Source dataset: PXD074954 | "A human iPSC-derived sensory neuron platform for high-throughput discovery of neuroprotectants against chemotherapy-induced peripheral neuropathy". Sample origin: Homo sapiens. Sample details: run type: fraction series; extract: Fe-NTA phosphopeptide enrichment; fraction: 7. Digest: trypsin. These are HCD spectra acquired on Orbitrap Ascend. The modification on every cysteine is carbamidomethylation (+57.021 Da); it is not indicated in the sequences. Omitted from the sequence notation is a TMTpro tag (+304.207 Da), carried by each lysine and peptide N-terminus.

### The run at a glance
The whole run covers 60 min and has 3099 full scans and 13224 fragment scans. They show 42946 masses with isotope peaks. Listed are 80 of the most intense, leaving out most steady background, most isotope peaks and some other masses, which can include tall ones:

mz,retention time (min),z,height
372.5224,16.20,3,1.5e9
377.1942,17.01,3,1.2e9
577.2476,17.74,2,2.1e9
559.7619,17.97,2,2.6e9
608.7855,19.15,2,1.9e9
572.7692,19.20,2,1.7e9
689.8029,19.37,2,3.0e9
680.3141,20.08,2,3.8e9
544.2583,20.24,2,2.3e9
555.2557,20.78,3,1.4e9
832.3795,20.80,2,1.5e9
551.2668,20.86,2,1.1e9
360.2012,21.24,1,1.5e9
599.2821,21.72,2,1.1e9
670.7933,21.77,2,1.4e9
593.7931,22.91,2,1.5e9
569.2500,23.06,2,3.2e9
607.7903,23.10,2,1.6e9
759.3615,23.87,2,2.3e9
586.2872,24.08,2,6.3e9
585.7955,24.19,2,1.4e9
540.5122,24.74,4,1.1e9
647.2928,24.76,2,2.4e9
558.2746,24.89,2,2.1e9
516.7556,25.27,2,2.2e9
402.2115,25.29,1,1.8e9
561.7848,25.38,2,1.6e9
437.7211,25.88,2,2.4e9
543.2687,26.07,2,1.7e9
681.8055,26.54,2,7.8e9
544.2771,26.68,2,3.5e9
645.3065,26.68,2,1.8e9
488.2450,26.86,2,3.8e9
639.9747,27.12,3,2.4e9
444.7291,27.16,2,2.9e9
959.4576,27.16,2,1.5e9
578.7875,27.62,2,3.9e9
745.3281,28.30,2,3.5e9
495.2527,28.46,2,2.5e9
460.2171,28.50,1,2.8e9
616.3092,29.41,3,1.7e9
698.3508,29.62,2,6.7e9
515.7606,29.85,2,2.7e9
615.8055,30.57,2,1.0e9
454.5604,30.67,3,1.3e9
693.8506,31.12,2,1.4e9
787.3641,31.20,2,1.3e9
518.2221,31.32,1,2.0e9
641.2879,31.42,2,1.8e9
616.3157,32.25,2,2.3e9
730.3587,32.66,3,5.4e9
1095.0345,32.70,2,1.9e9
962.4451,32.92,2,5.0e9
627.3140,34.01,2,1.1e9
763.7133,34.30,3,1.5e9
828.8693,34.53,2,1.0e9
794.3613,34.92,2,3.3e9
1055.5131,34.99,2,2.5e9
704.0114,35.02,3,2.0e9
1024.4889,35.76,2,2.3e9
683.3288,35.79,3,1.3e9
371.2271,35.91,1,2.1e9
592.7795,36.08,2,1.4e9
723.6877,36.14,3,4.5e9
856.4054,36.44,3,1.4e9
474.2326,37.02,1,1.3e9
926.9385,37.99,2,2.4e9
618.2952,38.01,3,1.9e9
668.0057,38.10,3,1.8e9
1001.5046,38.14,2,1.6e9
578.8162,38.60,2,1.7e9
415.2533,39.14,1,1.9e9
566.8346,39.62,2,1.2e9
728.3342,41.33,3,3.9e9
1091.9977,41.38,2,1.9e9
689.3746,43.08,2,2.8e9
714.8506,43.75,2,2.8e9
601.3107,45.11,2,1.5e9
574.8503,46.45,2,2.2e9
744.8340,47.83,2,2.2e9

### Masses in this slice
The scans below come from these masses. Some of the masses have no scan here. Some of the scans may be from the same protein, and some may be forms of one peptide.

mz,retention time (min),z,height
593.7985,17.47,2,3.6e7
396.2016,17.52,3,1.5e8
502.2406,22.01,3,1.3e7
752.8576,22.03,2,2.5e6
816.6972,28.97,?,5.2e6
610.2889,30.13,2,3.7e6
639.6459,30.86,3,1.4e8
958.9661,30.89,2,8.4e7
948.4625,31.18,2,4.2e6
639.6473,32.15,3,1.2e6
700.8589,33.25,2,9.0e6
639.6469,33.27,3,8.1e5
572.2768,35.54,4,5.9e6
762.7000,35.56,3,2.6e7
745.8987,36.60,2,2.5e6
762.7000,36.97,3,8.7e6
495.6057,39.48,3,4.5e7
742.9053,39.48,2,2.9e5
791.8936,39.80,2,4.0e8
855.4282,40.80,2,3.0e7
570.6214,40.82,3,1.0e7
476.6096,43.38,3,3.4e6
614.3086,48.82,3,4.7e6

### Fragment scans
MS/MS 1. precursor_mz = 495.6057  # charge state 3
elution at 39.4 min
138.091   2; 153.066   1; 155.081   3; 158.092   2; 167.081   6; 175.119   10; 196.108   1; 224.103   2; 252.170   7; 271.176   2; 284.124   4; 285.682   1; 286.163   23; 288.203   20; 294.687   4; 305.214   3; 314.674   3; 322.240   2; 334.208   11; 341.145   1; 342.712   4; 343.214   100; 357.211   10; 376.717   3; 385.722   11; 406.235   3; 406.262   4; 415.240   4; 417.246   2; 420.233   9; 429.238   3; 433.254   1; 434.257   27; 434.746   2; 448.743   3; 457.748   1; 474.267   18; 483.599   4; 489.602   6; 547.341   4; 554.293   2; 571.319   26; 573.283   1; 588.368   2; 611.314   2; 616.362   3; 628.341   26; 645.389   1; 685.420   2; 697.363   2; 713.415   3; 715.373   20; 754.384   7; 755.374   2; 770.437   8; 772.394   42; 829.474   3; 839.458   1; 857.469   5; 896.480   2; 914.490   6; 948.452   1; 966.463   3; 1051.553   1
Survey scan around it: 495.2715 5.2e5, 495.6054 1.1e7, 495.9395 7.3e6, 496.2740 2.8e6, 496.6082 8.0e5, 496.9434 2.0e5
Interpretation: EIS(-18.01)PGSGPGEIR
P(correct): 0.85
Source protein: Band 4.1-like protein 2 (EPB41L2, O43491)
Annotation:
138.091   2 <?>; 153.066   1 <?>; 155.081   3 <int(PG)>; 158.092   2 <y(1)-NH3>; 167.081   6 <int(S(-18.01)P)>; 175.119   10 <y(1)>; 196.108   1 <?>; 224.103   2 <int(S(-18.01)PG)>; 252.170   7 <?>; 271.176   2 <y(2)-NH3>; 284.124   4 <int(PGE)>; 285.682   1 <?>; 286.163   23 <y(5)^2>; 288.203   20 <y(2)>; 294.687   4 <?>; 305.214   3 <cleaved tag>; 314.674   3 <y(6)^2>; 322.240   2 <?>; 334.208   11 <?>; 341.145   1 <int(GPGE)>; 342.712   4 <?>; 343.214   100 <?>; 357.211   10 <?>; 376.717   3 <?>; 385.722   11 <?>; 406.235   3 <?>; 406.262   4 <a(1)>; 415.240   4 <?>; 417.246   2 <y(3)>; 420.233   9 <?>; 429.238   3 <?>; 433.254   1 <?>; 434.257   27 <b(1)>; 434.746   2 <?>; 448.743   3 <?>; 457.748   1 <?>; 474.267   18 <y(4)>; 483.599   4 <?>; 489.602   6 <precursor-H2O^3>; 547.341   4 <b(2)>; 554.293   2 <y(5)-NH3>; 571.319   26 <y(5)>; 573.283   1 <?>; 588.368   2 <a(3)>; 611.314   2 <y(6)-NH3>; 616.362   3 <b(3)>; 628.341   26 <y(6)>; 645.389   1 <?>; 685.420   2 <a(4)>; 697.363   2 <y(7)-H2O>; 713.415   3 <b(4)>; 715.373   20 <y(7)>; 754.384   7 <y(8)-H2O>; 755.374   2 <y(8)-NH3>; 770.437   8 <b(5)>; 772.394   42 <y(8)>; 829.474   3 <a(6)>; 839.458   1 <b(6)-H2O>; 857.469   5 <b(6)>; 896.480   2 <b(7)-H2O>; 914.490   6 <b(7)>; 948.452   1 <?>; 966.463   3 <?>; 1051.553   1 <y(11)>

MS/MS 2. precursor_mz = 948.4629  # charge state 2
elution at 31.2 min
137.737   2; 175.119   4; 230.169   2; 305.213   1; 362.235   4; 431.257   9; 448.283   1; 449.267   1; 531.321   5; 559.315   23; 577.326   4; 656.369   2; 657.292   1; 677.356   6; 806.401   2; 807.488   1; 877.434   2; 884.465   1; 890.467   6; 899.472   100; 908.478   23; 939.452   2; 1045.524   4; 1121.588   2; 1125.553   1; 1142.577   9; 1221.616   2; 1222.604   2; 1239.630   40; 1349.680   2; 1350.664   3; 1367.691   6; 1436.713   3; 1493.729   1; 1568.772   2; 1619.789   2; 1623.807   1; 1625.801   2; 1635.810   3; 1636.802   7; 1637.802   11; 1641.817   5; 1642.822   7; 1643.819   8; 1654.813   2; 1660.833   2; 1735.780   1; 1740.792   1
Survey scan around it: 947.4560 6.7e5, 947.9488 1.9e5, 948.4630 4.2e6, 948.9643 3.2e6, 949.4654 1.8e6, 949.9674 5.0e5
Interpretation: GS(+79.97)QPPPAAESQSSLR
P(correct): 0.99
Source protein: Band 4.1-like protein 2 (EPB41L2, O43491)
Annotation:
137.737   2 <?>; 175.119   4 <y(1)>; 230.169   2 <?>; 305.213   1 <cleaved tag>; 362.235   4 <b(1)>; 431.257   9 <b(2)-H3PO4>; 448.283   1 <?>; 449.267   1 <?>; 531.321   5 <?>; 559.315   23 <b(3)-H3PO4>; 577.326   4 <?>; 656.369   2 <b(4)-H3PO4>; 657.292   1 <b(3)>; 677.356   6 <y(6)>; 806.401   2 <y(7)>; 807.488   1 <?>; 877.434   2 <y(8)>; 884.465   1 <?>; 890.467   6 <?>; 899.472   100 <precursor-H3PO4^2>; 908.478   23 <?>; 939.452   2 <precursor-H2O^2>; 1045.524   4 <y(10)>; 1121.588   2 <b(9)-H3PO4>; 1125.553   1 <y(11)-NH3>; 1142.577   9 <y(11)>; 1221.616   2 <y(12)-H2O>; 1222.604   2 <y(12)-NH3>; 1239.630   40 <y(12)>; 1349.680   2 <y(13)-H2O>; 1350.664   3 <y(13)-NH3>; 1367.691   6 <y(13)>; 1436.713   3 <y(14)-H3PO4>; 1493.729   1 <?>; 1568.772   2 <?>; 1619.789   2 <?>; 1623.807   1 <?>; 1625.801   2 <?>; 1635.810   3 <?>; 1636.802   7 <?>; 1637.802   11 <?>; 1641.817   5 <?>; 1642.822   7 <?>; 1643.819   8 <?>; 1654.813   2 <?>; 1660.833   2 <?>; 1735.780   1 <?>; 1740.792   1 <?>

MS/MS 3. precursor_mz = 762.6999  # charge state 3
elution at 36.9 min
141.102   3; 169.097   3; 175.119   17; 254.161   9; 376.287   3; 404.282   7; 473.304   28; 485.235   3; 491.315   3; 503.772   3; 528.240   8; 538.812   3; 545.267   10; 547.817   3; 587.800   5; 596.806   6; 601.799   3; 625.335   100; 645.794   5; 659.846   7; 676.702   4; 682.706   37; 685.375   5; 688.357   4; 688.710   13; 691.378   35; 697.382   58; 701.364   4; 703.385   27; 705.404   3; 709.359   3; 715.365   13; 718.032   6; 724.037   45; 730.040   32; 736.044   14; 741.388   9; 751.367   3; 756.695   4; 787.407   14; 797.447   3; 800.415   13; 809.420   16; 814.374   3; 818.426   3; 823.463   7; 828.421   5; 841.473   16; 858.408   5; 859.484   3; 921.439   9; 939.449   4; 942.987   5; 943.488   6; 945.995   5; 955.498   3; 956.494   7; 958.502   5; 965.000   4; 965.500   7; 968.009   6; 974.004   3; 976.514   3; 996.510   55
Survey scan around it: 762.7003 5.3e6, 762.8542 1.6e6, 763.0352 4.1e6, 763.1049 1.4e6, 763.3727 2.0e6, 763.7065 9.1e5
Interpretation: VS(+79.97)PTTS(+79.97)PRPASPVPGSER
P(correct): 0.98
Source protein: GAS2-like protein 1 (GAS2L1, Q99501)
Annotation:
141.102   3 <int(PA-CO)>; 169.097   3 <int(PA)>; 175.119   17 <y(1)>; 254.161   9 <int(PR)>; 376.287   3 <a(1)>; 404.282   7 <b(1)>; 473.304   28 <b(2)-H3PO4>; 485.235   3 <?>; 491.315   3 <?>; 503.772   3 <?>; 528.240   8 <y(5)-NH3>; 538.812   3 <?>; 545.267   10 <y(5)>; 547.817   3 <?>; 587.800   5 <?>; 596.806   6 <b(8)-H3PO4^2>; 601.799   3 <?>; 625.335   100 <y(12)^2>; 645.794   5 <b(8)^2>; 659.846   7 <y(13)-H3PO4^2>; 676.702   4 <?>; 682.706   37 <?>; 685.375   5 <?>; 688.357   4 <?>; 688.710   13 <?>; 691.378   35 <?>; 697.382   58 <?>; 701.364   4 <?>; 703.385   27 <?>; 705.404   3 <?>; 709.359   3 <?>; 715.365   13 <?>; 718.032   6 <?>; 724.037   45 <?>; 730.040   32 <precursor-H3PO4^3>; 736.044   14 <?>; 741.388   9 <y(7)>; 751.367   3 <b(4)-H2O>; 756.695   4 <precursor-H2O^3>; 787.407   14 <?>; 797.447   3 <?>; 800.415   13 <?>; 809.420   16 <y(16)-H3PO4^2>; 814.374   3 <?>; 818.426   3 <?>; 823.463   7 <?>; 828.421   5 <y(8)>; 841.473   16 <?>; 858.408   5 <y(16)^2>; 859.484   3 <?>; 921.439   9 <?>; 939.449   4 <b(6)-H3PO4>; 942.987   5 <b(16)-H3PO4^2>; 943.488   6 <b(16)-H3PO4^2 13C>; 945.995   5 <?>; 955.498   3 <?>; 956.494   7 <?>; 958.502   5 <?>; 965.000   4 <?>; 965.500   7 <?>; 968.009   6 <?>; 974.004   3 <?>; 976.514   3 <?>; 996.510   55 <y(10)>

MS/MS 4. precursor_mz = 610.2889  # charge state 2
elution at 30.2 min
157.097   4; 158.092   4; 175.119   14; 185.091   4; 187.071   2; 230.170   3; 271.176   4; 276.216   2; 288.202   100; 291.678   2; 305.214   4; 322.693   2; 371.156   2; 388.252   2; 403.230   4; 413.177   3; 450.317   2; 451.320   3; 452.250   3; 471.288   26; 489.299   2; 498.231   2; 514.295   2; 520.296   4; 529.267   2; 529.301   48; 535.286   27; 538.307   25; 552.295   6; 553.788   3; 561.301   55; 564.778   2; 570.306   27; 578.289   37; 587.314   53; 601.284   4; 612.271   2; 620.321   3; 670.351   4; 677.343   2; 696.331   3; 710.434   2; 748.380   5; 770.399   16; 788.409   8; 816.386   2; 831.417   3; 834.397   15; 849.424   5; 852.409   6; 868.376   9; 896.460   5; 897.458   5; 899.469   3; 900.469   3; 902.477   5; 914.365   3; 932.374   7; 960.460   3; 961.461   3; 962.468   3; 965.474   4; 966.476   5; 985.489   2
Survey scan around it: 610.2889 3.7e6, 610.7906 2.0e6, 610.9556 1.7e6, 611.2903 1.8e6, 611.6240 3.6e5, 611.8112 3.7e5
Interpretation: M(+15.99)T(+79.97)PSDLR
P(correct): 0.99
Source protein: GAS2-like protein 1 (GAS2L1, Q99501)
Annotation:
157.097   4 <int(PS-CO)>; 158.092   4 <y(1)-NH3>; 175.119   14 <y(1)>; 185.091   4 <int(PS)>; 187.071   2 <?>; 230.170   3 <?>; 271.176   4 <y(2)-NH3>; 276.216   2 <?>; 288.202   100 <y(2)>; 291.678   2 <?>; 305.214   4 <cleaved tag>; 322.693   2 <?>; 371.156   2 <?>; 388.252   2 <?>; 403.230   4 <y(3)>; 413.177   3 <?>; 450.317   2 <?>; 451.320   3 <?>; 452.250   3 <b(1)>; 471.288   26 <?>; 489.299   2 <?>; 498.231   2 <?>; 514.295   2 <?>; 520.296   4 <?>; 529.267   2 <?>; 529.301   48 <?>; 535.286   27 <b(2)-H3PO4>; 538.307   25 <?>; 552.295   6 <?>; 553.788   3 <?>; 561.301   55 <precursor-H3PO4^2>; 564.778   2 <?>; 570.306   27 <?>; 578.289   37 <precursor-CH4SO^2>; 587.314   53 <y(5)>; 601.284   4 <precursor-H2O^2>; 612.271   2 <?>; 620.321   3 <?>; 670.351   4 <y(6)-H3PO4>; 677.343   2 <?>; 696.331   3 <?>; 710.434   2 <?>; 748.380   5 <?>; 770.399   16 <?>; 788.409   8 <?>; 816.386   2 <?>; 831.417   3 <?>; 834.397   15 <b(5)-H3PO4>; 849.424   5 <?>; 852.409   6 <?>; 868.376   9 <b(5)-CH4SO>; 896.460   5 <?>; 897.458   5 <?>; 899.469   3 <?>; 900.469   3 <?>; 902.477   5 <?>; 914.365   3 <b(5)-H2O>; 932.374   7 <b(5)>; 960.460   3 <?>; 961.461   3 <?>; 962.468   3 <?>; 965.474   4 <?>; 966.476   5 <?>; 985.489   2 <?>

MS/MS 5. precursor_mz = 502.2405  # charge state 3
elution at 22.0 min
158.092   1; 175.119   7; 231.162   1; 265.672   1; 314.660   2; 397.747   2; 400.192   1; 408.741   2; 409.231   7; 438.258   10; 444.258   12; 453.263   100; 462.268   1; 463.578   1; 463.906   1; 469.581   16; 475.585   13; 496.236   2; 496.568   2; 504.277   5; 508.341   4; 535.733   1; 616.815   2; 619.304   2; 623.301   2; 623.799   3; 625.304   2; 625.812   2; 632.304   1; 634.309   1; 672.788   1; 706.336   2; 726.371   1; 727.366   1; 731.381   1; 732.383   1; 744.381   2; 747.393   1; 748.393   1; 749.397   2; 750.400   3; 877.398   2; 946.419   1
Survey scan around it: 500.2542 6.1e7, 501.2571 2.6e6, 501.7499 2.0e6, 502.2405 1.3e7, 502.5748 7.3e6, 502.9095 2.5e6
Interpretation: RS(+79.97)GNSDSIER
P(correct): 0.99
Source protein: Aprataxin (APTX, Q7Z2E3)
Annotation:
158.092   1 <y(1)-NH3>; 175.119   7 <y(1)>; 231.162   1 <b(1)^2>; 265.672   1 <b(2)-H3PO4^2>; 314.660   2 <b(2)^2>; 397.747   2 <?>; 400.192   1 <b(4)^2>; 408.741   2 <?>; 409.231   7 <?>; 438.258   10 <?>; 444.258   12 <?>; 453.263   100 <?>; 462.268   1 <?>; 463.578   1 <?>; 463.906   1 <?>; 469.581   16 <precursor-H3PO4^3>; 475.585   13 <?>; 496.236   2 <precursor-H2O^3>; 496.568   2 <precursor-NH3^3>; 504.277   5 <y(4)>; 508.341   4 <?>; 535.733   1 <b(7)-H2O^2>; 616.815   2 <b(9)-H3PO4^2>; 619.304   2 <y(5)>; 623.301   2 <?>; 623.799   3 <?>; 625.304   2 <?>; 625.812   2 <?>; 632.304   1 <?>; 634.309   1 <?>; 672.788   1 <?>; 706.336   2 <y(6)>; 726.371   1 <?>; 727.366   1 <?>; 731.381   1 <?>; 732.383   1 <?>; 744.381   2 <?>; 747.393   1 <?>; 748.393   1 <?>; 749.397   2 <?>; 750.400   3 <?>; 877.398   2 <y(8)>; 946.419   1 <y(9)-H3PO4>

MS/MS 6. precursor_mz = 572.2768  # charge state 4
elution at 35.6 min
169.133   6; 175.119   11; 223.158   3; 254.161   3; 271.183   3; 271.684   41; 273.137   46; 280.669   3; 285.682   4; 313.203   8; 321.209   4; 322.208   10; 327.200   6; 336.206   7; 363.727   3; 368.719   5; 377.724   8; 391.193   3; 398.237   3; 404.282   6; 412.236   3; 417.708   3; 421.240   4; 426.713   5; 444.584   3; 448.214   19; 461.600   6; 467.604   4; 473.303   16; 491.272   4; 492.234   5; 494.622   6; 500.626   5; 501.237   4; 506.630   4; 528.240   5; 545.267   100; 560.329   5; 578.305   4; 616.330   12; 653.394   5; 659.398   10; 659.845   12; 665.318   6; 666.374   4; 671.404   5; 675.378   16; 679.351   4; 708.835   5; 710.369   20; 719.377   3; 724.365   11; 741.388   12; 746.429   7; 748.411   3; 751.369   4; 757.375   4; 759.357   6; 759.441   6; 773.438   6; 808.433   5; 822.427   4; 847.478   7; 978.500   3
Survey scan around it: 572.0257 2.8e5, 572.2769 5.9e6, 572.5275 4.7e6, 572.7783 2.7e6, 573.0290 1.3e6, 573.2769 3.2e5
Same neutral mass as scan 3, at another charge. A modification may sit on another residue here, which would move the fragments between the two sites. Recurring here: that scan's b(1), y(1), y(5) and y(7).
Interpretation: VS(+79.97)PTTSPRPAS(+79.97)PVPGSER
P(correct): 0.98
Source protein: GAS2-like protein 1 (GAS2L1, Q99501)
Annotation:
169.133   6 <?>; 175.119   11 <y(1)>; 223.158   3 <?>; 254.161   3 <int(PR)>; 271.183   3 <?>; 271.684   41 <?>; 273.137   46 <y(5)^2>; 280.669   3 <?>; 285.682   4 <?>; 313.203   8 <?>; 321.209   4 <?>; 322.208   10 <?>; 327.200   6 <?>; 336.206   7 <?>; 363.727   3 <?>; 368.719   5 <?>; 377.724   8 <?>; 391.193   3 <y(3)>; 398.237   3 <?>; 404.282   6 <b(1)>; 412.236   3 <?>; 417.708   3 <?>; 421.240   4 <?>; 426.713   5 <?>; 444.584   3 <?>; 448.214   19 <y(4)>; 461.600   6 <?>; 467.604   4 <?>; 473.303   16 <b(2)-H3PO4>; 491.272   4 <?>; 492.234   5 <?>; 494.622   6 <?>; 500.626   5 <?>; 501.237   4 <?>; 506.630   4 <?>; 528.240   5 <y(5)-NH3>; 545.267   100 <y(5)>; 560.329   5 <?>; 578.305   4 <?>; 616.330   12 <y(12)-H3PO4^2>; 653.394   5 <?>; 659.398   10 <?>; 659.845   12 <y(13)-H3PO4^2>; 665.318   6 <y(12)^2>; 666.374   4 <?>; 671.404   5 <b(4)-H3PO4>; 675.378   16 <?>; 679.351   4 <?>; 708.835   5 <y(13)^2>; 710.369   20 <y(14)-H3PO4^2>; 719.377   3 <?>; 724.365   11 <y(7)-NH3>; 741.388   12 <y(7)>; 746.429   7 <?>; 748.411   3 <?>; 751.369   4 <b(4)-H2O>; 757.375   4 <?>; 759.357   6 <y(14)^2>; 759.441   6 <?>; 773.438   6 <?>; 808.433   5 <?>; 822.427   4 <b(13)-H3PO4^2>; 847.478   7 <?>; 978.500   3 <y(10)-H3PO4>

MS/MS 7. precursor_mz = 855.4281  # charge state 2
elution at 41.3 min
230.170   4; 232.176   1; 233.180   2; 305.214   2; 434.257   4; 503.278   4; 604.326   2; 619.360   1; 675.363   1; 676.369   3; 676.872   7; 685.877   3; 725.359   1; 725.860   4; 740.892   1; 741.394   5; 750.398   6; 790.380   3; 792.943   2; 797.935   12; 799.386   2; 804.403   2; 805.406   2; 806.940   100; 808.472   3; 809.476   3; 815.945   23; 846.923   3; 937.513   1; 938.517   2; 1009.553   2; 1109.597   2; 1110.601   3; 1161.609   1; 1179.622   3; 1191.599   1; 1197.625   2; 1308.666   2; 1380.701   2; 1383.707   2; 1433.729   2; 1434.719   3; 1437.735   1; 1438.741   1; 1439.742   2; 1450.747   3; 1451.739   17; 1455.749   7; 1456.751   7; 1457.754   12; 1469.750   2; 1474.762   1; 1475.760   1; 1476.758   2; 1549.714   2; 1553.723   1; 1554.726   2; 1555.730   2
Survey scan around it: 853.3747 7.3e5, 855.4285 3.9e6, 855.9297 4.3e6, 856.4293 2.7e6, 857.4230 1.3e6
Interpretation: ES(+79.97)TAEKDEL
P(correct): 0.90
Source protein: Endoplasmin (HSP90B1, P14625) (or a close relative)
Annotation:
230.170   4 <?>; 232.176   1 <?>; 233.180   2 <?>; 305.214   2 <cleaved tag>; 434.257   4 <b(1)>; 503.278   4 <b(2)-H3PO4>; 604.326   2 <b(3)-H3PO4>; 619.360   1 <?>; 675.363   1 <b(4)-H3PO4>; 676.369   3 <b(7)-H3PO4^2>; 676.872   7 <?>; 685.877   3 <?>; 725.359   1 <b(7)^2>; 725.860   4 <?>; 740.892   1 <b(8)-H3PO4^2>; 741.394   5 <?>; 750.398   6 <?>; 790.380   3 <?>; 792.943   2 <?>; 797.935   12 <?>; 799.386   2 <?>; 804.403   2 <b(5)-H3PO4>; 805.406   2 <b(5)-H3PO4 13C>; 806.940   100 <?>; 808.472   3 <y(4)>; 809.476   3 <?>; 815.945   23 <?>; 846.923   3 <?>; 937.513   1 <y(5)>; 938.517   2 <?>; 1009.553   2 <?>; 1109.597   2 <y(7)>; 1110.601   3 <?>; 1161.609   1 <?>; 1179.622   3 <?>; 1191.599   1 <?>; 1197.625   2 <?>; 1308.666   2 <?>; 1380.701   2 <?>; 1383.707   2 <?>; 1433.729   2 <?>; 1434.719   3 <?>; 1437.735   1 <?>; 1438.741   1 <?>; 1439.742   2 <?>; 1450.747   3 <?>; 1451.739   17 <?>; 1455.749   7 <?>; 1456.751   7 <?>; 1457.754   12 <?>; 1469.750   2 <?>; 1474.762   1 <?>; 1475.760   1 <?>; 1476.758   2 <?>; 1549.714   2 <?>; 1553.723   1 <?>; 1554.726   2 <?>; 1555.730   2 <?>

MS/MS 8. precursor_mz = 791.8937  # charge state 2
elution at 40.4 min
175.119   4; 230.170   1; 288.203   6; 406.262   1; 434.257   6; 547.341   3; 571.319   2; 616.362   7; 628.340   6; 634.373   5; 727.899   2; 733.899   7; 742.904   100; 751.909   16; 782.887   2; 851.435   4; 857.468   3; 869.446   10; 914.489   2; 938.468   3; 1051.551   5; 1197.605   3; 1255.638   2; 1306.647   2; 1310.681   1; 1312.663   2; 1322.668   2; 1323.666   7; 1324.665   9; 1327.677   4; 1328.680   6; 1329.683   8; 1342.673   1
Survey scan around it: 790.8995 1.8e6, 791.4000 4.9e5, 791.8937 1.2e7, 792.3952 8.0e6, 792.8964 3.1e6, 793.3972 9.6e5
Against scan 1, this peptide measures about 97.98 Da heavier. Shared peaks include scan 1's b(1), b(2), y(1), y(2), y(5) and y(6).
Interpretation: EIS(+79.97)PGSGPGEIR
P(correct): 0.70
Lower-ranked matches: EISPGS(+79.97)GPGEIR, 0.30
Source protein: Band 4.1-like protein 2 (EPB41L2, O43491)
Annotation for the leading candidate:
175.119   4 <y(1)>; 230.170   1 <?>; 288.203   6 <y(2)>; 406.262   1 <a(1)>; 434.257   6 <b(1)>; 547.341   3 <b(2)>; 571.319   2 <y(5)>; 616.362   7 <b(3)-H3PO4>; 628.340   6 <y(6)>; 634.373   5 <?>; 727.899   2 <?>; 733.899   7 <?>; 742.904   100 <precursor-H3PO4^2>; 751.909   16 <?>; 782.887   2 <precursor-H2O^2>; 851.435   4 <y(9)-H2O>; 857.468   3 <b(6)-H3PO4>; 869.446   10 <y(9)>; 914.489   2 <b(7)-H3PO4>; 938.468   3 <y(10)-H3PO4>; 1051.551   5 <y(11)-H3PO4>; 1197.605   3 <b(10)-H3PO4>; 1255.638   2 <?>; 1306.647   2 <?>; 1310.681   1 <b(11)-H3PO4>; 1312.663   2 <?>; 1322.668   2 <?>; 1323.666   7 <?>; 1324.665   9 <?>; 1327.677   4 <?>; 1328.680   6 <?>; 1329.683   8 <?>; 1342.673   1 <?>

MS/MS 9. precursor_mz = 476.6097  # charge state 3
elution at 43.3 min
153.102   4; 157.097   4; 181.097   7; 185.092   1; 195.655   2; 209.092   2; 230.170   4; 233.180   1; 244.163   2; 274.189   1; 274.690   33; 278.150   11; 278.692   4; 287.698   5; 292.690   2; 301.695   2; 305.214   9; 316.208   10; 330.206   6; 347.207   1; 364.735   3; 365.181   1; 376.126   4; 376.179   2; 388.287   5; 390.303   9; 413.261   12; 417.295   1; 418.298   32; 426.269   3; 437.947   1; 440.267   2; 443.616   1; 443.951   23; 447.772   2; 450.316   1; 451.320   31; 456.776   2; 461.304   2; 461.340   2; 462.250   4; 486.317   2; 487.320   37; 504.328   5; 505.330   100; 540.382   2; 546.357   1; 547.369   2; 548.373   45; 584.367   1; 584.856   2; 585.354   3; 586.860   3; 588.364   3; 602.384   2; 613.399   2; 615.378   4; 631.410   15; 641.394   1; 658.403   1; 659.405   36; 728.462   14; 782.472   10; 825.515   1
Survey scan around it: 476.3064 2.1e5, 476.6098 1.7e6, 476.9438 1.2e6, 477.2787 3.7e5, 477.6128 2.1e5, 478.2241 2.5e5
Interpretation: ISMQDPK at M+1
P(correct): 0.50
Lower-ranked matches: ISMQ(+0.98)DPK, 0.10; LSPDQMK at M+1, 0.05
Source protein: Aprataxin (APTX, Q7Z2E3), if the peptide is right
Annotation for the leading candidate:
153.102   4 <?>; 157.097   4 <?>; 181.097   7 <?>; 185.092   1 <?>; 195.655   2 <?>; 209.092   2 <?>; 230.170   4 <?>; 233.180   1 <?>; 244.163   2 <?>; 274.189   1 <?>; 274.690   33 <y(2)^2>; 278.150   11 <?>; 278.692   4 <?>; 287.698   5 <?>; 292.690   2 <?>; 301.695   2 <?>; 305.214   9 <cleaved tag>; 316.208   10 <?>; 330.206   6 <?>; 347.207   1 <?>; 364.735   3 <?>; 365.181   1 <?>; 376.126   4 <?>; 376.179   2 <?>; 388.287   5 <?>; 390.303   9 <a(1)>; 413.261   12 <?>; 417.295   1 <?>; 418.298   32 <b(1)>; 426.269   3 <?>; 437.947   1 <?>; 440.267   2 <?>; 443.616   1 <?>; 443.951   23 <?>; 447.772   2 <?>; 450.316   1 <?>; 451.320   31 <y(1)>; 456.776   2 <?>; 461.304   2 <?>; 461.340   2 <?>; 462.250   4 <?>; 486.317   2 <?>; 487.320   37 <b(2)-H2O>; 504.328   5 <?>; 505.330   100 <b(2)>; 540.382   2 <?>; 546.357   1 <?>; 547.369   2 <?>; 548.373   45 <y(2)>; 584.367   1 <?>; 584.856   2 <?>; 585.354   3 <?>; 586.860   3 <?>; 588.364   3 <?>; 602.384   2 <?>; 613.399   2 <?>; 615.378   4 <?>; 631.410   15 <?>; 641.394   1 <?>; 658.403   1 <?>; 659.405   36 <?>; 728.462   14 <?>; 782.472   10 <?>; 825.515   1 <?>

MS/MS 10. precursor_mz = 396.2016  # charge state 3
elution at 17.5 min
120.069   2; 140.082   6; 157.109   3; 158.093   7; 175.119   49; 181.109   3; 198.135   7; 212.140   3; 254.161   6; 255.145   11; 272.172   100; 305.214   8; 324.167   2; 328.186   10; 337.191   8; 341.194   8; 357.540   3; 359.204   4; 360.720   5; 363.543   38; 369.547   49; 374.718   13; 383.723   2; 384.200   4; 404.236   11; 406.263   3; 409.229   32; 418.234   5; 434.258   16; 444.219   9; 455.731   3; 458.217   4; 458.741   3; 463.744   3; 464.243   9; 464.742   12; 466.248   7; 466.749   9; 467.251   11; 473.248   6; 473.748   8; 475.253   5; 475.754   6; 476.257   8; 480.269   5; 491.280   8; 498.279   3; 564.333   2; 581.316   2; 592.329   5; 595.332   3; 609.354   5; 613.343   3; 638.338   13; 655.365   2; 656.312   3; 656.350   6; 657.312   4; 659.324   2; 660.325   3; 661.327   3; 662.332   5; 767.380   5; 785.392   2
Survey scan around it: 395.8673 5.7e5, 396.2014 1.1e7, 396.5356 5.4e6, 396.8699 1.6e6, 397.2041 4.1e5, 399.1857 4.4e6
Interpretation: EGTRS(+79.97)PR
P(correct): 0.95
Source protein: Nuclear receptor corepressor 1 (NCOR1, O75376)
Annotation:
120.069   2 <?>; 140.082   6 <?>; 157.109   3 <y(1)-H2O>; 158.093   7 <y(1)-NH3>; 175.119   49 <y(1)>; 181.109   3 <?>; 198.135   7 <?>; 212.140   3 <?>; 254.161   6 <y(2)-H2O>; 255.145   11 <y(2)-NH3>; 272.172   100 <y(2)>; 305.214   8 <cleaved tag>; 324.167   2 <?>; 328.186   10 <y(6)-H3PO4^2>; 337.191   8 <?>; 341.194   8 <y(3)-H3PO4>; 357.540   3 <?>; 359.204   4 <?>; 360.720   5 <?>; 363.543   38 <precursor-H3PO4^3>; 369.547   49 <?>; 374.718   13 <b(4)^2>; 383.723   2 <?>; 384.200   4 <?>; 404.236   11 <?>; 406.263   3 <a(1)>; 409.229   32 <b(5)-H3PO4^2>; 418.234   5 <?>; 434.258   16 <b(1)>; 444.219   9 <?>; 455.731   3 <?>; 458.217   4 <b(5)^2>; 458.741   3 <?>; 463.744   3 <?>; 464.243   9 <?>; 464.742   12 <?>; 466.248   7 <?>; 466.749   9 <?>; 467.251   11 <?>; 473.248   6 <?>; 473.748   8 <?>; 475.253   5 <?>; 475.754   6 <?>; 476.257   8 <?>; 480.269   5 <?>; 491.280   8 <b(2)>; 498.279   3 <?>; 564.333   2 <a(3)>; 581.316   2 <?>; 592.329   5 <b(3)>; 595.332   3 <?>; 609.354   5 <?>; 613.343   3 <?>; 638.338   13 <?>; 655.365   2 <y(6)-H3PO4>; 656.312   3 <?>; 656.350   6 <?>; 657.312   4 <?>; 659.324   2 <?>; 660.325   3 <?>; 661.327   3 <?>; 662.332   5 <?>; 767.380   5 <?>; 785.392   2 <?>

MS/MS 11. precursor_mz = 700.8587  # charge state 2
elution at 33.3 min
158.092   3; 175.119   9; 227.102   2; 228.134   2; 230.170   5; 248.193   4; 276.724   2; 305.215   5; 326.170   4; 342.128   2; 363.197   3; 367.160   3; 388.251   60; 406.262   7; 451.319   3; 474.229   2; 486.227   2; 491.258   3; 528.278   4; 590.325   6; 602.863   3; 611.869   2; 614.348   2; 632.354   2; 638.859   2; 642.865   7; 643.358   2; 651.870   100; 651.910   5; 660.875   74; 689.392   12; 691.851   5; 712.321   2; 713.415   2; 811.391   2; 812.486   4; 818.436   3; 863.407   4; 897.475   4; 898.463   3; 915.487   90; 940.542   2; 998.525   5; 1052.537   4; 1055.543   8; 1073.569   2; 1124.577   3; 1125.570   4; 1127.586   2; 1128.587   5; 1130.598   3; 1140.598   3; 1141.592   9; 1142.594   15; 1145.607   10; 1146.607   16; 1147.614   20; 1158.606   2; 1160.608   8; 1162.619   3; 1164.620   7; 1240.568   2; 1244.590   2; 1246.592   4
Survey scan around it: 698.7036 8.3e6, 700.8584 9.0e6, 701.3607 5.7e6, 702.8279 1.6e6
Interpretation: T(+79.97)PEVVQSTR
P(correct): 0.99
Source protein: Nuclear receptor corepressor 1 (NCOR1, O75376)
Annotation:
158.092   3 <y(1)-NH3>; 175.119   9 <y(1)>; 227.102   2 <int(PE)>; 228.134   2 <int(VQ)>; 230.170   5 <?>; 248.193   4 <?>; 276.724   2 <?>; 305.215   5 <cleaved tag>; 326.170   4 <int(PEV)>; 342.128   2 <?>; 363.197   3 <y(3)>; 367.160   3 <?>; 388.251   60 <?>; 406.262   7 <?>; 451.319   3 <?>; 474.229   2 <y(4)-NH3>; 486.227   2 <b(1)>; 491.258   3 <y(4)>; 528.278   4 <?>; 590.325   6 <y(5)>; 602.863   3 <?>; 611.869   2 <?>; 614.348   2 <b(3)-H3PO4>; 632.354   2 <?>; 638.859   2 <?>; 642.865   7 <?>; 643.358   2 <?>; 651.870   100 <precursor-H3PO4^2>; 651.910   5 <?>; 660.875   74 <?>; 689.392   12 <y(6)>; 691.851   5 <precursor-H2O^2>; 712.321   2 <b(3)>; 713.415   2 <b(4)-H3PO4>; 811.391   2 <b(4)>; 812.486   4 <b(5)-H3PO4>; 818.436   3 <y(7)>; 863.407   4 <?>; 897.475   4 <y(8)-H2O>; 898.463   3 <y(8)-NH3>; 915.487   90 <y(8)>; 940.542   2 <b(6)-H3PO4>; 998.525   5 <?>; 1052.537   4 <?>; 1055.543   8 <?>; 1073.569   2 <?>; 1124.577   3 <?>; 1125.570   4 <?>; 1127.586   2 <?>; 1128.587   5 <?>; 1130.598   3 <?>; 1140.598   3 <?>; 1141.592   9 <?>; 1142.594   15 <?>; 1145.607   10 <?>; 1146.607   16 <?>; 1147.614   20 <?>; 1158.606   2 <?>; 1160.608   8 <?>; 1162.619   3 <?>; 1164.620   7 <?>; 1240.568   2 <?>; 1244.590   2 <?>; 1246.592   4 <?>

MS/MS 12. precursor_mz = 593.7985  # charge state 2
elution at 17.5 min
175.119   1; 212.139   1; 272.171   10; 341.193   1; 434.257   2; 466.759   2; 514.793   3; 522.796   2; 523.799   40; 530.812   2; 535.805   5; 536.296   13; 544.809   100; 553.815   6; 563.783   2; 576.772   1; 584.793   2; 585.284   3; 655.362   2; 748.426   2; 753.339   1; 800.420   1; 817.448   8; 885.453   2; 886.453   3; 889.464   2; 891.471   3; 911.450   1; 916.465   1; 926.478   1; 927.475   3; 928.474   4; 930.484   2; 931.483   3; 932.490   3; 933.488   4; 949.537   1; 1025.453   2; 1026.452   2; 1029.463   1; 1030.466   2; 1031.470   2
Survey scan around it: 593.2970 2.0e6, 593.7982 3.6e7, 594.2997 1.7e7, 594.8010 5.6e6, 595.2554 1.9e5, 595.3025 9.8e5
The same neutral mass as scan 10, at another charge and at about the same time. The peaks in common include that scan's b(1), y(1) and y(2).
Interpretation: EGTRS(+79.97)PR
P(correct): 0.99
Source protein: Nuclear receptor corepressor 1 (NCOR1, O75376)
Annotation:
175.119   1 <y(1)>; 212.139   1 <?>; 272.171   10 <y(2)>; 341.193   1 <y(3)-H3PO4>; 434.257   2 <b(1)>; 466.759   2 <?>; 514.793   3 <?>; 522.796   2 <?>; 523.799   40 <?>; 530.812   2 <?>; 535.805   5 <?>; 536.296   13 <?>; 544.809   100 <precursor-H3PO4^2>; 553.815   6 <?>; 563.783   2 <?>; 576.772   1 <?>; 584.793   2 <precursor-H2O^2>; 585.284   3 <precursor-NH3^2>; 655.362   2 <y(6)-H3PO4>; 748.426   2 <b(4)>; 753.339   1 <y(6)>; 800.420   1 <?>; 817.448   8 <b(5)-H3PO4>; 885.453   2 <?>; 886.453   3 <?>; 889.464   2 <?>; 891.471   3 <?>; 911.450   1 <?>; 916.465   1 <?>; 926.478   1 <?>; 927.475   3 <?>; 928.474   4 <?>; 930.484   2 <?>; 931.483   3 <?>; 932.490   3 <?>; 933.488   4 <?>; 949.537   1 <?>; 1025.453   2 <?>; 1026.452   2 <?>; 1029.463   1 <?>; 1030.466   2 <?>; 1031.470   2 <?>

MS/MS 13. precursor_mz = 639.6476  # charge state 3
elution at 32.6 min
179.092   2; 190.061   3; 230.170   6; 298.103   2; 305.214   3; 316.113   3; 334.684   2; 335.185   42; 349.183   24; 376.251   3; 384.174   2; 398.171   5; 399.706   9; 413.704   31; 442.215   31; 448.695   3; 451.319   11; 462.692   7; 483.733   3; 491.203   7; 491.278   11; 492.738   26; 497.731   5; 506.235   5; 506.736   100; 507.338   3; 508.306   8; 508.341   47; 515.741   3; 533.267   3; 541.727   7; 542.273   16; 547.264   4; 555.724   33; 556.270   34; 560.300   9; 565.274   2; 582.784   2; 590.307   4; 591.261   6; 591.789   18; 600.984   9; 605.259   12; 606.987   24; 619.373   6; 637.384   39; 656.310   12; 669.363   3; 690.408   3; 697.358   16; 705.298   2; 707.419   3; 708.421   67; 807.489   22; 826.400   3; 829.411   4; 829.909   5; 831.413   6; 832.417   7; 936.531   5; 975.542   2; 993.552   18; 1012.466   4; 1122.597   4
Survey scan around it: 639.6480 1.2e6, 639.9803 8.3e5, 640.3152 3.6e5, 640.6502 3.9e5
Interpretation: ADS(+79.97)HEGEVAEGK
P(correct): 0.99
Source protein: Docking protein 1 (DOK1, Q99704)
Annotation:
179.092   2 <?>; 190.061   3 <?>; 230.170   6 <?>; 298.103   2 <int(EGE-H2O)>; 305.214   3 <cleaved tag>; 316.113   3 <int(EGE)>; 334.684   2 <?>; 335.185   42 <?>; 349.183   24 <b(4)-H3PO4^2>; 376.251   3 <b(1)>; 384.174   2 <?>; 398.171   5 <b(4)^2>; 399.706   9 <?>; 413.704   31 <b(5)-H3PO4^2>; 442.215   31 <b(6)-H3PO4^2>; 448.695   3 <?>; 451.319   11 <y(1)>; 462.692   7 <b(5)^2>; 483.733   3 <?>; 491.203   7 <b(6)^2>; 491.278   11 <b(2)>; 492.738   26 <?>; 497.731   5 <?>; 506.235   5 <?>; 506.736   100 <b(7)-H3PO4^2>; 507.338   3 <?>; 508.306   8 <?>; 508.341   47 <y(2)>; 515.741   3 <?>; 533.267   3 <?>; 541.727   7 <?>; 542.273   16 <?>; 547.264   4 <?>; 555.724   33 <b(7)^2>; 556.270   34 <b(8)-H3PO4^2>; 560.300   9 <b(3)-H3PO4>; 565.274   2 <?>; 582.784   2 <?>; 590.307   4 <?>; 591.261   6 <?>; 591.789   18 <b(9)-H3PO4^2>; 600.984   9 <?>; 605.259   12 <b(8)^2>; 606.987   24 <precursor-H3PO4^3>; 619.373   6 <y(3)-H2O>; 637.384   39 <y(3)>; 656.310   12 <b(10)-H3PO4^2>; 669.363   3 <?>; 690.408   3 <y(4)-H2O>; 697.358   16 <b(4)-H3PO4>; 705.298   2 <b(10)^2>; 707.419   3 <?>; 708.421   67 <y(4)>; 807.489   22 <y(5)>; 826.400   3 <b(5)-H3PO4>; 829.411   4 <?>; 829.909   5 <?>; 831.413   6 <?>; 832.417   7 <?>; 936.531   5 <y(6)>; 975.542   2 <y(7)-H2O>; 993.552   18 <y(7)>; 1012.466   4 <b(7)-H3PO4>; 1122.597   4 <y(8)>

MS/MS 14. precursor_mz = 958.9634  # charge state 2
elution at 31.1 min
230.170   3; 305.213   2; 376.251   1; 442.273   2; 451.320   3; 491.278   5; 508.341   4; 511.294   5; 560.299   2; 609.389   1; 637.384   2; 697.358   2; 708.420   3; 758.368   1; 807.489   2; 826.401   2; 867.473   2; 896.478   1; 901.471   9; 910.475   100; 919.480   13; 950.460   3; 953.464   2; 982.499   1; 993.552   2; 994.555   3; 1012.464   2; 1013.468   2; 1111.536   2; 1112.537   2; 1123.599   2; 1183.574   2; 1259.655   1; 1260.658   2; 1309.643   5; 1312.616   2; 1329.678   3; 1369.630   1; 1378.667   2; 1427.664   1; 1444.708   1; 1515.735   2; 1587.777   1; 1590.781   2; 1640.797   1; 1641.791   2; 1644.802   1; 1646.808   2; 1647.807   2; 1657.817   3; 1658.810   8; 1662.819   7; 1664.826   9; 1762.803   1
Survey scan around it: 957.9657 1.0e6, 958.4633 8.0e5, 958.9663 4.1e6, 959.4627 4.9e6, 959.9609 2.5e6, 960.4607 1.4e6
The same neutral mass as scan 13, in a different charge state, but 2 min earlier. Shared peaks include scan 13's b(1), b(2), y(1), y(2), y(3), y(4), y(5) and y(7).
Interpretation: ADS(+79.97)HEGEVAEGK
P(correct): 0.90
Source protein: Docking protein 1 (DOK1, Q99704)
Annotation:
230.170   3 <?>; 305.213   2 <cleaved tag>; 376.251   1 <b(1)>; 442.273   2 <?>; 451.320   3 <y(1)>; 491.278   5 <b(2)>; 508.341   4 <y(2)>; 511.294   5 <?>; 560.299   2 <b(3)-H3PO4>; 609.389   1 <?>; 637.384   2 <y(3)>; 697.358   2 <b(4)-H3PO4>; 708.420   3 <y(4)>; 758.368   1 <?>; 807.489   2 <y(5)>; 826.401   2 <b(5)-H3PO4>; 867.473   2 <?>; 896.478   1 <?>; 901.471   9 <?>; 910.475   100 <?>; 919.480   13 <?>; 950.460   3 <precursor-NH3^2>; 953.464   2 <?>; 982.499   1 <?>; 993.552   2 <y(7)>; 994.555   3 <?>; 1012.464   2 <b(7)-H3PO4>; 1013.468   2 <b(7)-H3PO4 13C>; 1111.536   2 <b(8)-H3PO4>; 1112.537   2 <b(8)-H3PO4 13C>; 1123.599   2 <?>; 1183.574   2 <?>; 1259.655   1 <y(9)>; 1260.658   2 <?>; 1309.643   5 <?>; 1312.616   2 <?>; 1329.678   3 <?>; 1369.630   1 <?>; 1378.667   2 <?>; 1427.664   1 <?>; 1444.708   1 <?>; 1515.735   2 <?>; 1587.777   1 <?>; 1590.781   2 <?>; 1640.797   1 <?>; 1641.791   2 <?>; 1644.802   1 <?>; 1646.808   2 <?>; 1647.807   2 <?>; 1657.817   3 <?>; 1658.810   8 <?>; 1662.819   7 <?>; 1664.826   9 <?>; 1762.803   1 <?>

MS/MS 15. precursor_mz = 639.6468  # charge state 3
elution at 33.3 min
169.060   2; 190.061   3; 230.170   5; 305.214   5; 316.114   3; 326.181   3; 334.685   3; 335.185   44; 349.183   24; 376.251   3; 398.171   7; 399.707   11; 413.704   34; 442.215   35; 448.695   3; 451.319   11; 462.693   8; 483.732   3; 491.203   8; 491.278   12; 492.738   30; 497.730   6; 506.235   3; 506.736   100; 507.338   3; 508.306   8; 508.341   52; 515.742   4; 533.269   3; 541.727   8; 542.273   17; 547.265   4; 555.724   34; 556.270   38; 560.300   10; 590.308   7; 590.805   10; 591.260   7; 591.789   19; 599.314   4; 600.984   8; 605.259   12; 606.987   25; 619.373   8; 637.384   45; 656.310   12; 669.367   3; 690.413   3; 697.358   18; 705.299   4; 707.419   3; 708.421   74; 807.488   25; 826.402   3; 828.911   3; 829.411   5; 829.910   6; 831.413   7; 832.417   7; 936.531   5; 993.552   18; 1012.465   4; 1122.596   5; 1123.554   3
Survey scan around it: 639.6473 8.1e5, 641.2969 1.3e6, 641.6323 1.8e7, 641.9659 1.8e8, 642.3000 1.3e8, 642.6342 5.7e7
The same precursor as scan 13. Shared peaks include scan 13's y(1), y(2), y(3), y(4), y(5), y(6), y(7) and y(8).
Interpretation: ADS(+79.97)HEGEVAEGK
P(correct): 0.99
Source protein: Docking protein 1 (DOK1, Q99704)
Annotation:
169.060   2 <?>; 190.061   3 <?>; 230.170   5 <?>; 305.214   5 <cleaved tag>; 316.114   3 <int(EGE)>; 326.181   3 <?>; 334.685   3 <?>; 335.185   44 <?>; 349.183   24 <b(4)-H3PO4^2>; 376.251   3 <b(1)>; 398.171   7 <b(4)^2>; 399.707   11 <?>; 413.704   34 <b(5)-H3PO4^2>; 442.215   35 <b(6)-H3PO4^2>; 448.695   3 <?>; 451.319   11 <y(1)>; 462.693   8 <b(5)^2>; 483.732   3 <?>; 491.203   8 <b(6)^2>; 491.278   12 <b(2)>; 492.738   30 <?>; 497.730   6 <?>; 506.235   3 <?>; 506.736   100 <b(7)-H3PO4^2>; 507.338   3 <?>; 508.306   8 <?>; 508.341   52 <y(2)>; 515.742   4 <?>; 533.269   3 <?>; 541.727   8 <?>; 542.273   17 <?>; 547.265   4 <?>; 555.724   34 <b(7)^2>; 556.270   38 <b(8)-H3PO4^2>; 560.300   10 <b(3)-H3PO4>; 590.308   7 <?>; 590.805   10 <?>; 591.260   7 <?>; 591.789   19 <b(9)-H3PO4^2>; 599.314   4 <?>; 600.984   8 <?>; 605.259   12 <b(8)^2>; 606.987   25 <precursor-H3PO4^3>; 619.373   8 <y(3)-H2O>; 637.384   45 <y(3)>; 656.310   12 <b(10)-H3PO4^2>; 669.367   3 <?>; 690.413   3 <y(4)-H2O>; 697.358   18 <b(4)-H3PO4>; 705.299   4 <b(10)^2>; 707.419   3 <?>; 708.421   74 <y(4)>; 807.488   25 <y(5)>; 826.402   3 <b(5)-H3PO4>; 828.911   3 <?>; 829.411   5 <?>; 829.910   6 <?>; 831.413   7 <?>; 832.417   7 <?>; 936.531   5 <y(6)>; 993.552   18 <y(7)>; 1012.465   4 <b(7)-H3PO4>; 1122.596   5 <y(8)>; 1123.554   3 <?>

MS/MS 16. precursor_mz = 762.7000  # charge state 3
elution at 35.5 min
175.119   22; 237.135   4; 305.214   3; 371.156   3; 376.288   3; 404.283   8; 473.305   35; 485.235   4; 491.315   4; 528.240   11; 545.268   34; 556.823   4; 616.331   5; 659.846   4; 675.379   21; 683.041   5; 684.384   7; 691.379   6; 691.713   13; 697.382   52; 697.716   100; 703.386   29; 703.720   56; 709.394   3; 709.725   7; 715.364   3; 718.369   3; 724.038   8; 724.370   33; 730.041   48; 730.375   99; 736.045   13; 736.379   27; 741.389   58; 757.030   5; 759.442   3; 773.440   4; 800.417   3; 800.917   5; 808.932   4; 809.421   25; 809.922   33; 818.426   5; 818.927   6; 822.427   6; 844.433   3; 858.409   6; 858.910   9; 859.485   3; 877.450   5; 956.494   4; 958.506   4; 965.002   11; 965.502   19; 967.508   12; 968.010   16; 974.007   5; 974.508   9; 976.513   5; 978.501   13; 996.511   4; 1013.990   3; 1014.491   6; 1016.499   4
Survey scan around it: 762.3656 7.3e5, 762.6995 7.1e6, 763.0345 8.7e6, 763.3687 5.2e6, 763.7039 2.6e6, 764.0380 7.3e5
Same neutral mass as scan 6, in a different charge state and at about the same time. Recurring here: that scan's b(1), y(1), y(5) and y(7).
Interpretation: VS(+79.97)PTTSPRPAS(+79.97)PVPGSER
P(correct): 0.80
Lower-ranked matches: VSPT(+79.97)TSPRPAS(+79.97)PVPGSER, 0.05
Source protein: GAS2-like protein 1 (GAS2L1, Q99501)
Annotation for the leading candidate:
175.119   22 <y(1)>; 237.135   4 <?>; 305.214   3 <cleaved tag>; 371.156   3 <int(PGSE)>; 376.288   3 <a(1)>; 404.283   8 <b(1)>; 473.305   35 <b(2)-H3PO4>; 485.235   4 <?>; 491.315   4 <?>; 528.240   11 <y(5)-NH3>; 545.268   34 <y(5)>; 556.823   4 <b(8)-H3PO4^2>; 616.331   5 <y(12)-H3PO4^2>; 659.846   4 <y(13)-H3PO4^2>; 675.379   21 <?>; 683.041   5 <?>; 684.384   7 <?>; 691.379   6 <?>; 691.713   13 <?>; 697.382   52 <?>; 697.716   100 <?>; 703.386   29 <?>; 703.720   56 <?>; 709.394   3 <?>; 709.725   7 <?>; 715.364   3 <?>; 718.369   3 <?>; 724.038   8 <?>; 724.370   33 <y(7)-NH3>; 730.041   48 <precursor-H3PO4^3>; 730.375   99 <precursor-H3PO4^3 13C>; 736.045   13 <?>; 736.379   27 <?>; 741.389   58 <y(7)>; 757.030   5 <precursor-NH3^3>; 759.442   3 <?>; 773.440   4 <?>; 800.417   3 <?>; 800.917   5 <?>; 808.932   4 <?>; 809.421   25 <y(16)-H3PO4^2>; 809.922   33 <y(16)-H3PO4^2 13C>; 818.426   5 <?>; 818.927   6 <?>; 822.427   6 <b(13)-H3PO4^2>; 844.433   3 <?>; 858.409   6 <y(16)^2>; 858.910   9 <y(16)^2 13C>; 859.485   3 <b(6)-H3PO4>; 877.450   5 <?>; 956.494   4 <?>; 958.506   4 <?>; 965.002   11 <?>; 965.502   19 <?>; 967.508   12 <?>; 968.010   16 <?>; 974.007   5 <?>; 974.508   9 <?>; 976.513   5 <?>; 978.501   13 <y(10)-H3PO4>; 996.511   4 <?>; 1013.990   3 <?>; 1014.491   6 <?>; 1016.499   4 <?>

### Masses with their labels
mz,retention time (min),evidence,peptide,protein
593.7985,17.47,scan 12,EGTRS(+79.97)PR,NCOR1
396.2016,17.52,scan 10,EGTRS(+79.97)PR,NCOR1
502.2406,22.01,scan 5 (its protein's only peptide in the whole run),RS(+79.97)GNSDSIER,APTX (rests on one peptide)
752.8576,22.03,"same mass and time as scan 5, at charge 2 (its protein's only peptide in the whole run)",RS(+79.97)GNSDSIER,APTX (rests on one peptide)
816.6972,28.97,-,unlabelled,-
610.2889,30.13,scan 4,M(+15.99)T(+79.97)PSDLR,GAS2L1
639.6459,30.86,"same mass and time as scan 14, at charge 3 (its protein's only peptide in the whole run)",ADS(+79.97)HEGEVAEGK,DOK1 (rests on one peptide)
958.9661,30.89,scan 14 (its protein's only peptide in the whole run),ADS(+79.97)HEGEVAEGK,DOK1 (rests on one peptide)
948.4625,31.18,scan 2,GS(+79.97)QPPPAAESQSSLR,EPB41L2
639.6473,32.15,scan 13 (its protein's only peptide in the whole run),ADS(+79.97)HEGEVAEGK,DOK1 (rests on one peptide)
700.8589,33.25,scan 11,T(+79.97)PEVVQSTR,NCOR1
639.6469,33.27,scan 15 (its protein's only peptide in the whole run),ADS(+79.97)HEGEVAEGK,DOK1 (rests on one peptide)
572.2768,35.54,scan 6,VS(+79.97)PTTSPRPAS(+79.97)PVPGSER,GAS2L1
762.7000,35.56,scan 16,VS(+79.97)PTTSPRPAS(+79.97)PVPGSER (site uncertain),GAS2L1
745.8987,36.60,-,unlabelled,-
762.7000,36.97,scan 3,VS(+79.97)PTTS(+79.97)PRPASPVPGSER,GAS2L1
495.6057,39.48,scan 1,EIS(-18.01)PGSGPGEIR,EPB41L2
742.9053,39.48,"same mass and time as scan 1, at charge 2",EIS(-18.01)PGSGPGEIR,EPB41L2
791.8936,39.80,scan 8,EIS(+79.97)PGSGPGEIR (site uncertain),EPB41L2
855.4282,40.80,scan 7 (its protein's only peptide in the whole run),ES(+79.97)TAEKDEL,HSP90B1 (or a close relative) (rests on one peptide)
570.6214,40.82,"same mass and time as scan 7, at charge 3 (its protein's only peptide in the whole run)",ES(+79.97)TAEKDEL,HSP90B1 (or a close relative) (rests on one peptide)
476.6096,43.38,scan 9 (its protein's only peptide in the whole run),ISMQDPK at M+1 (uncertain),"APTX, if the peptide is right (rests on one peptide)"
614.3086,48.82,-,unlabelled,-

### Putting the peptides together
- Scans 1, 2 and 8: 2 peptides of Band 4.1-like protein 2 (EPB41L2, O43491). These scans cover residues 46-60 and 713-724 of its 1005 residues.
- Scans 3, 4, 6 and 16: 2 peptides of GAS2-like protein 1 (GAS2L1, Q99501). These scans cover residues 200-206 and 296-313 of its 681 residues.
- Scans 10, 11 and 12: 2 peptides of Nuclear receptor corepressor 1 (NCOR1, O75376). These scans cover residues 1230-1236 and 1367-1375 of its 2440 residues.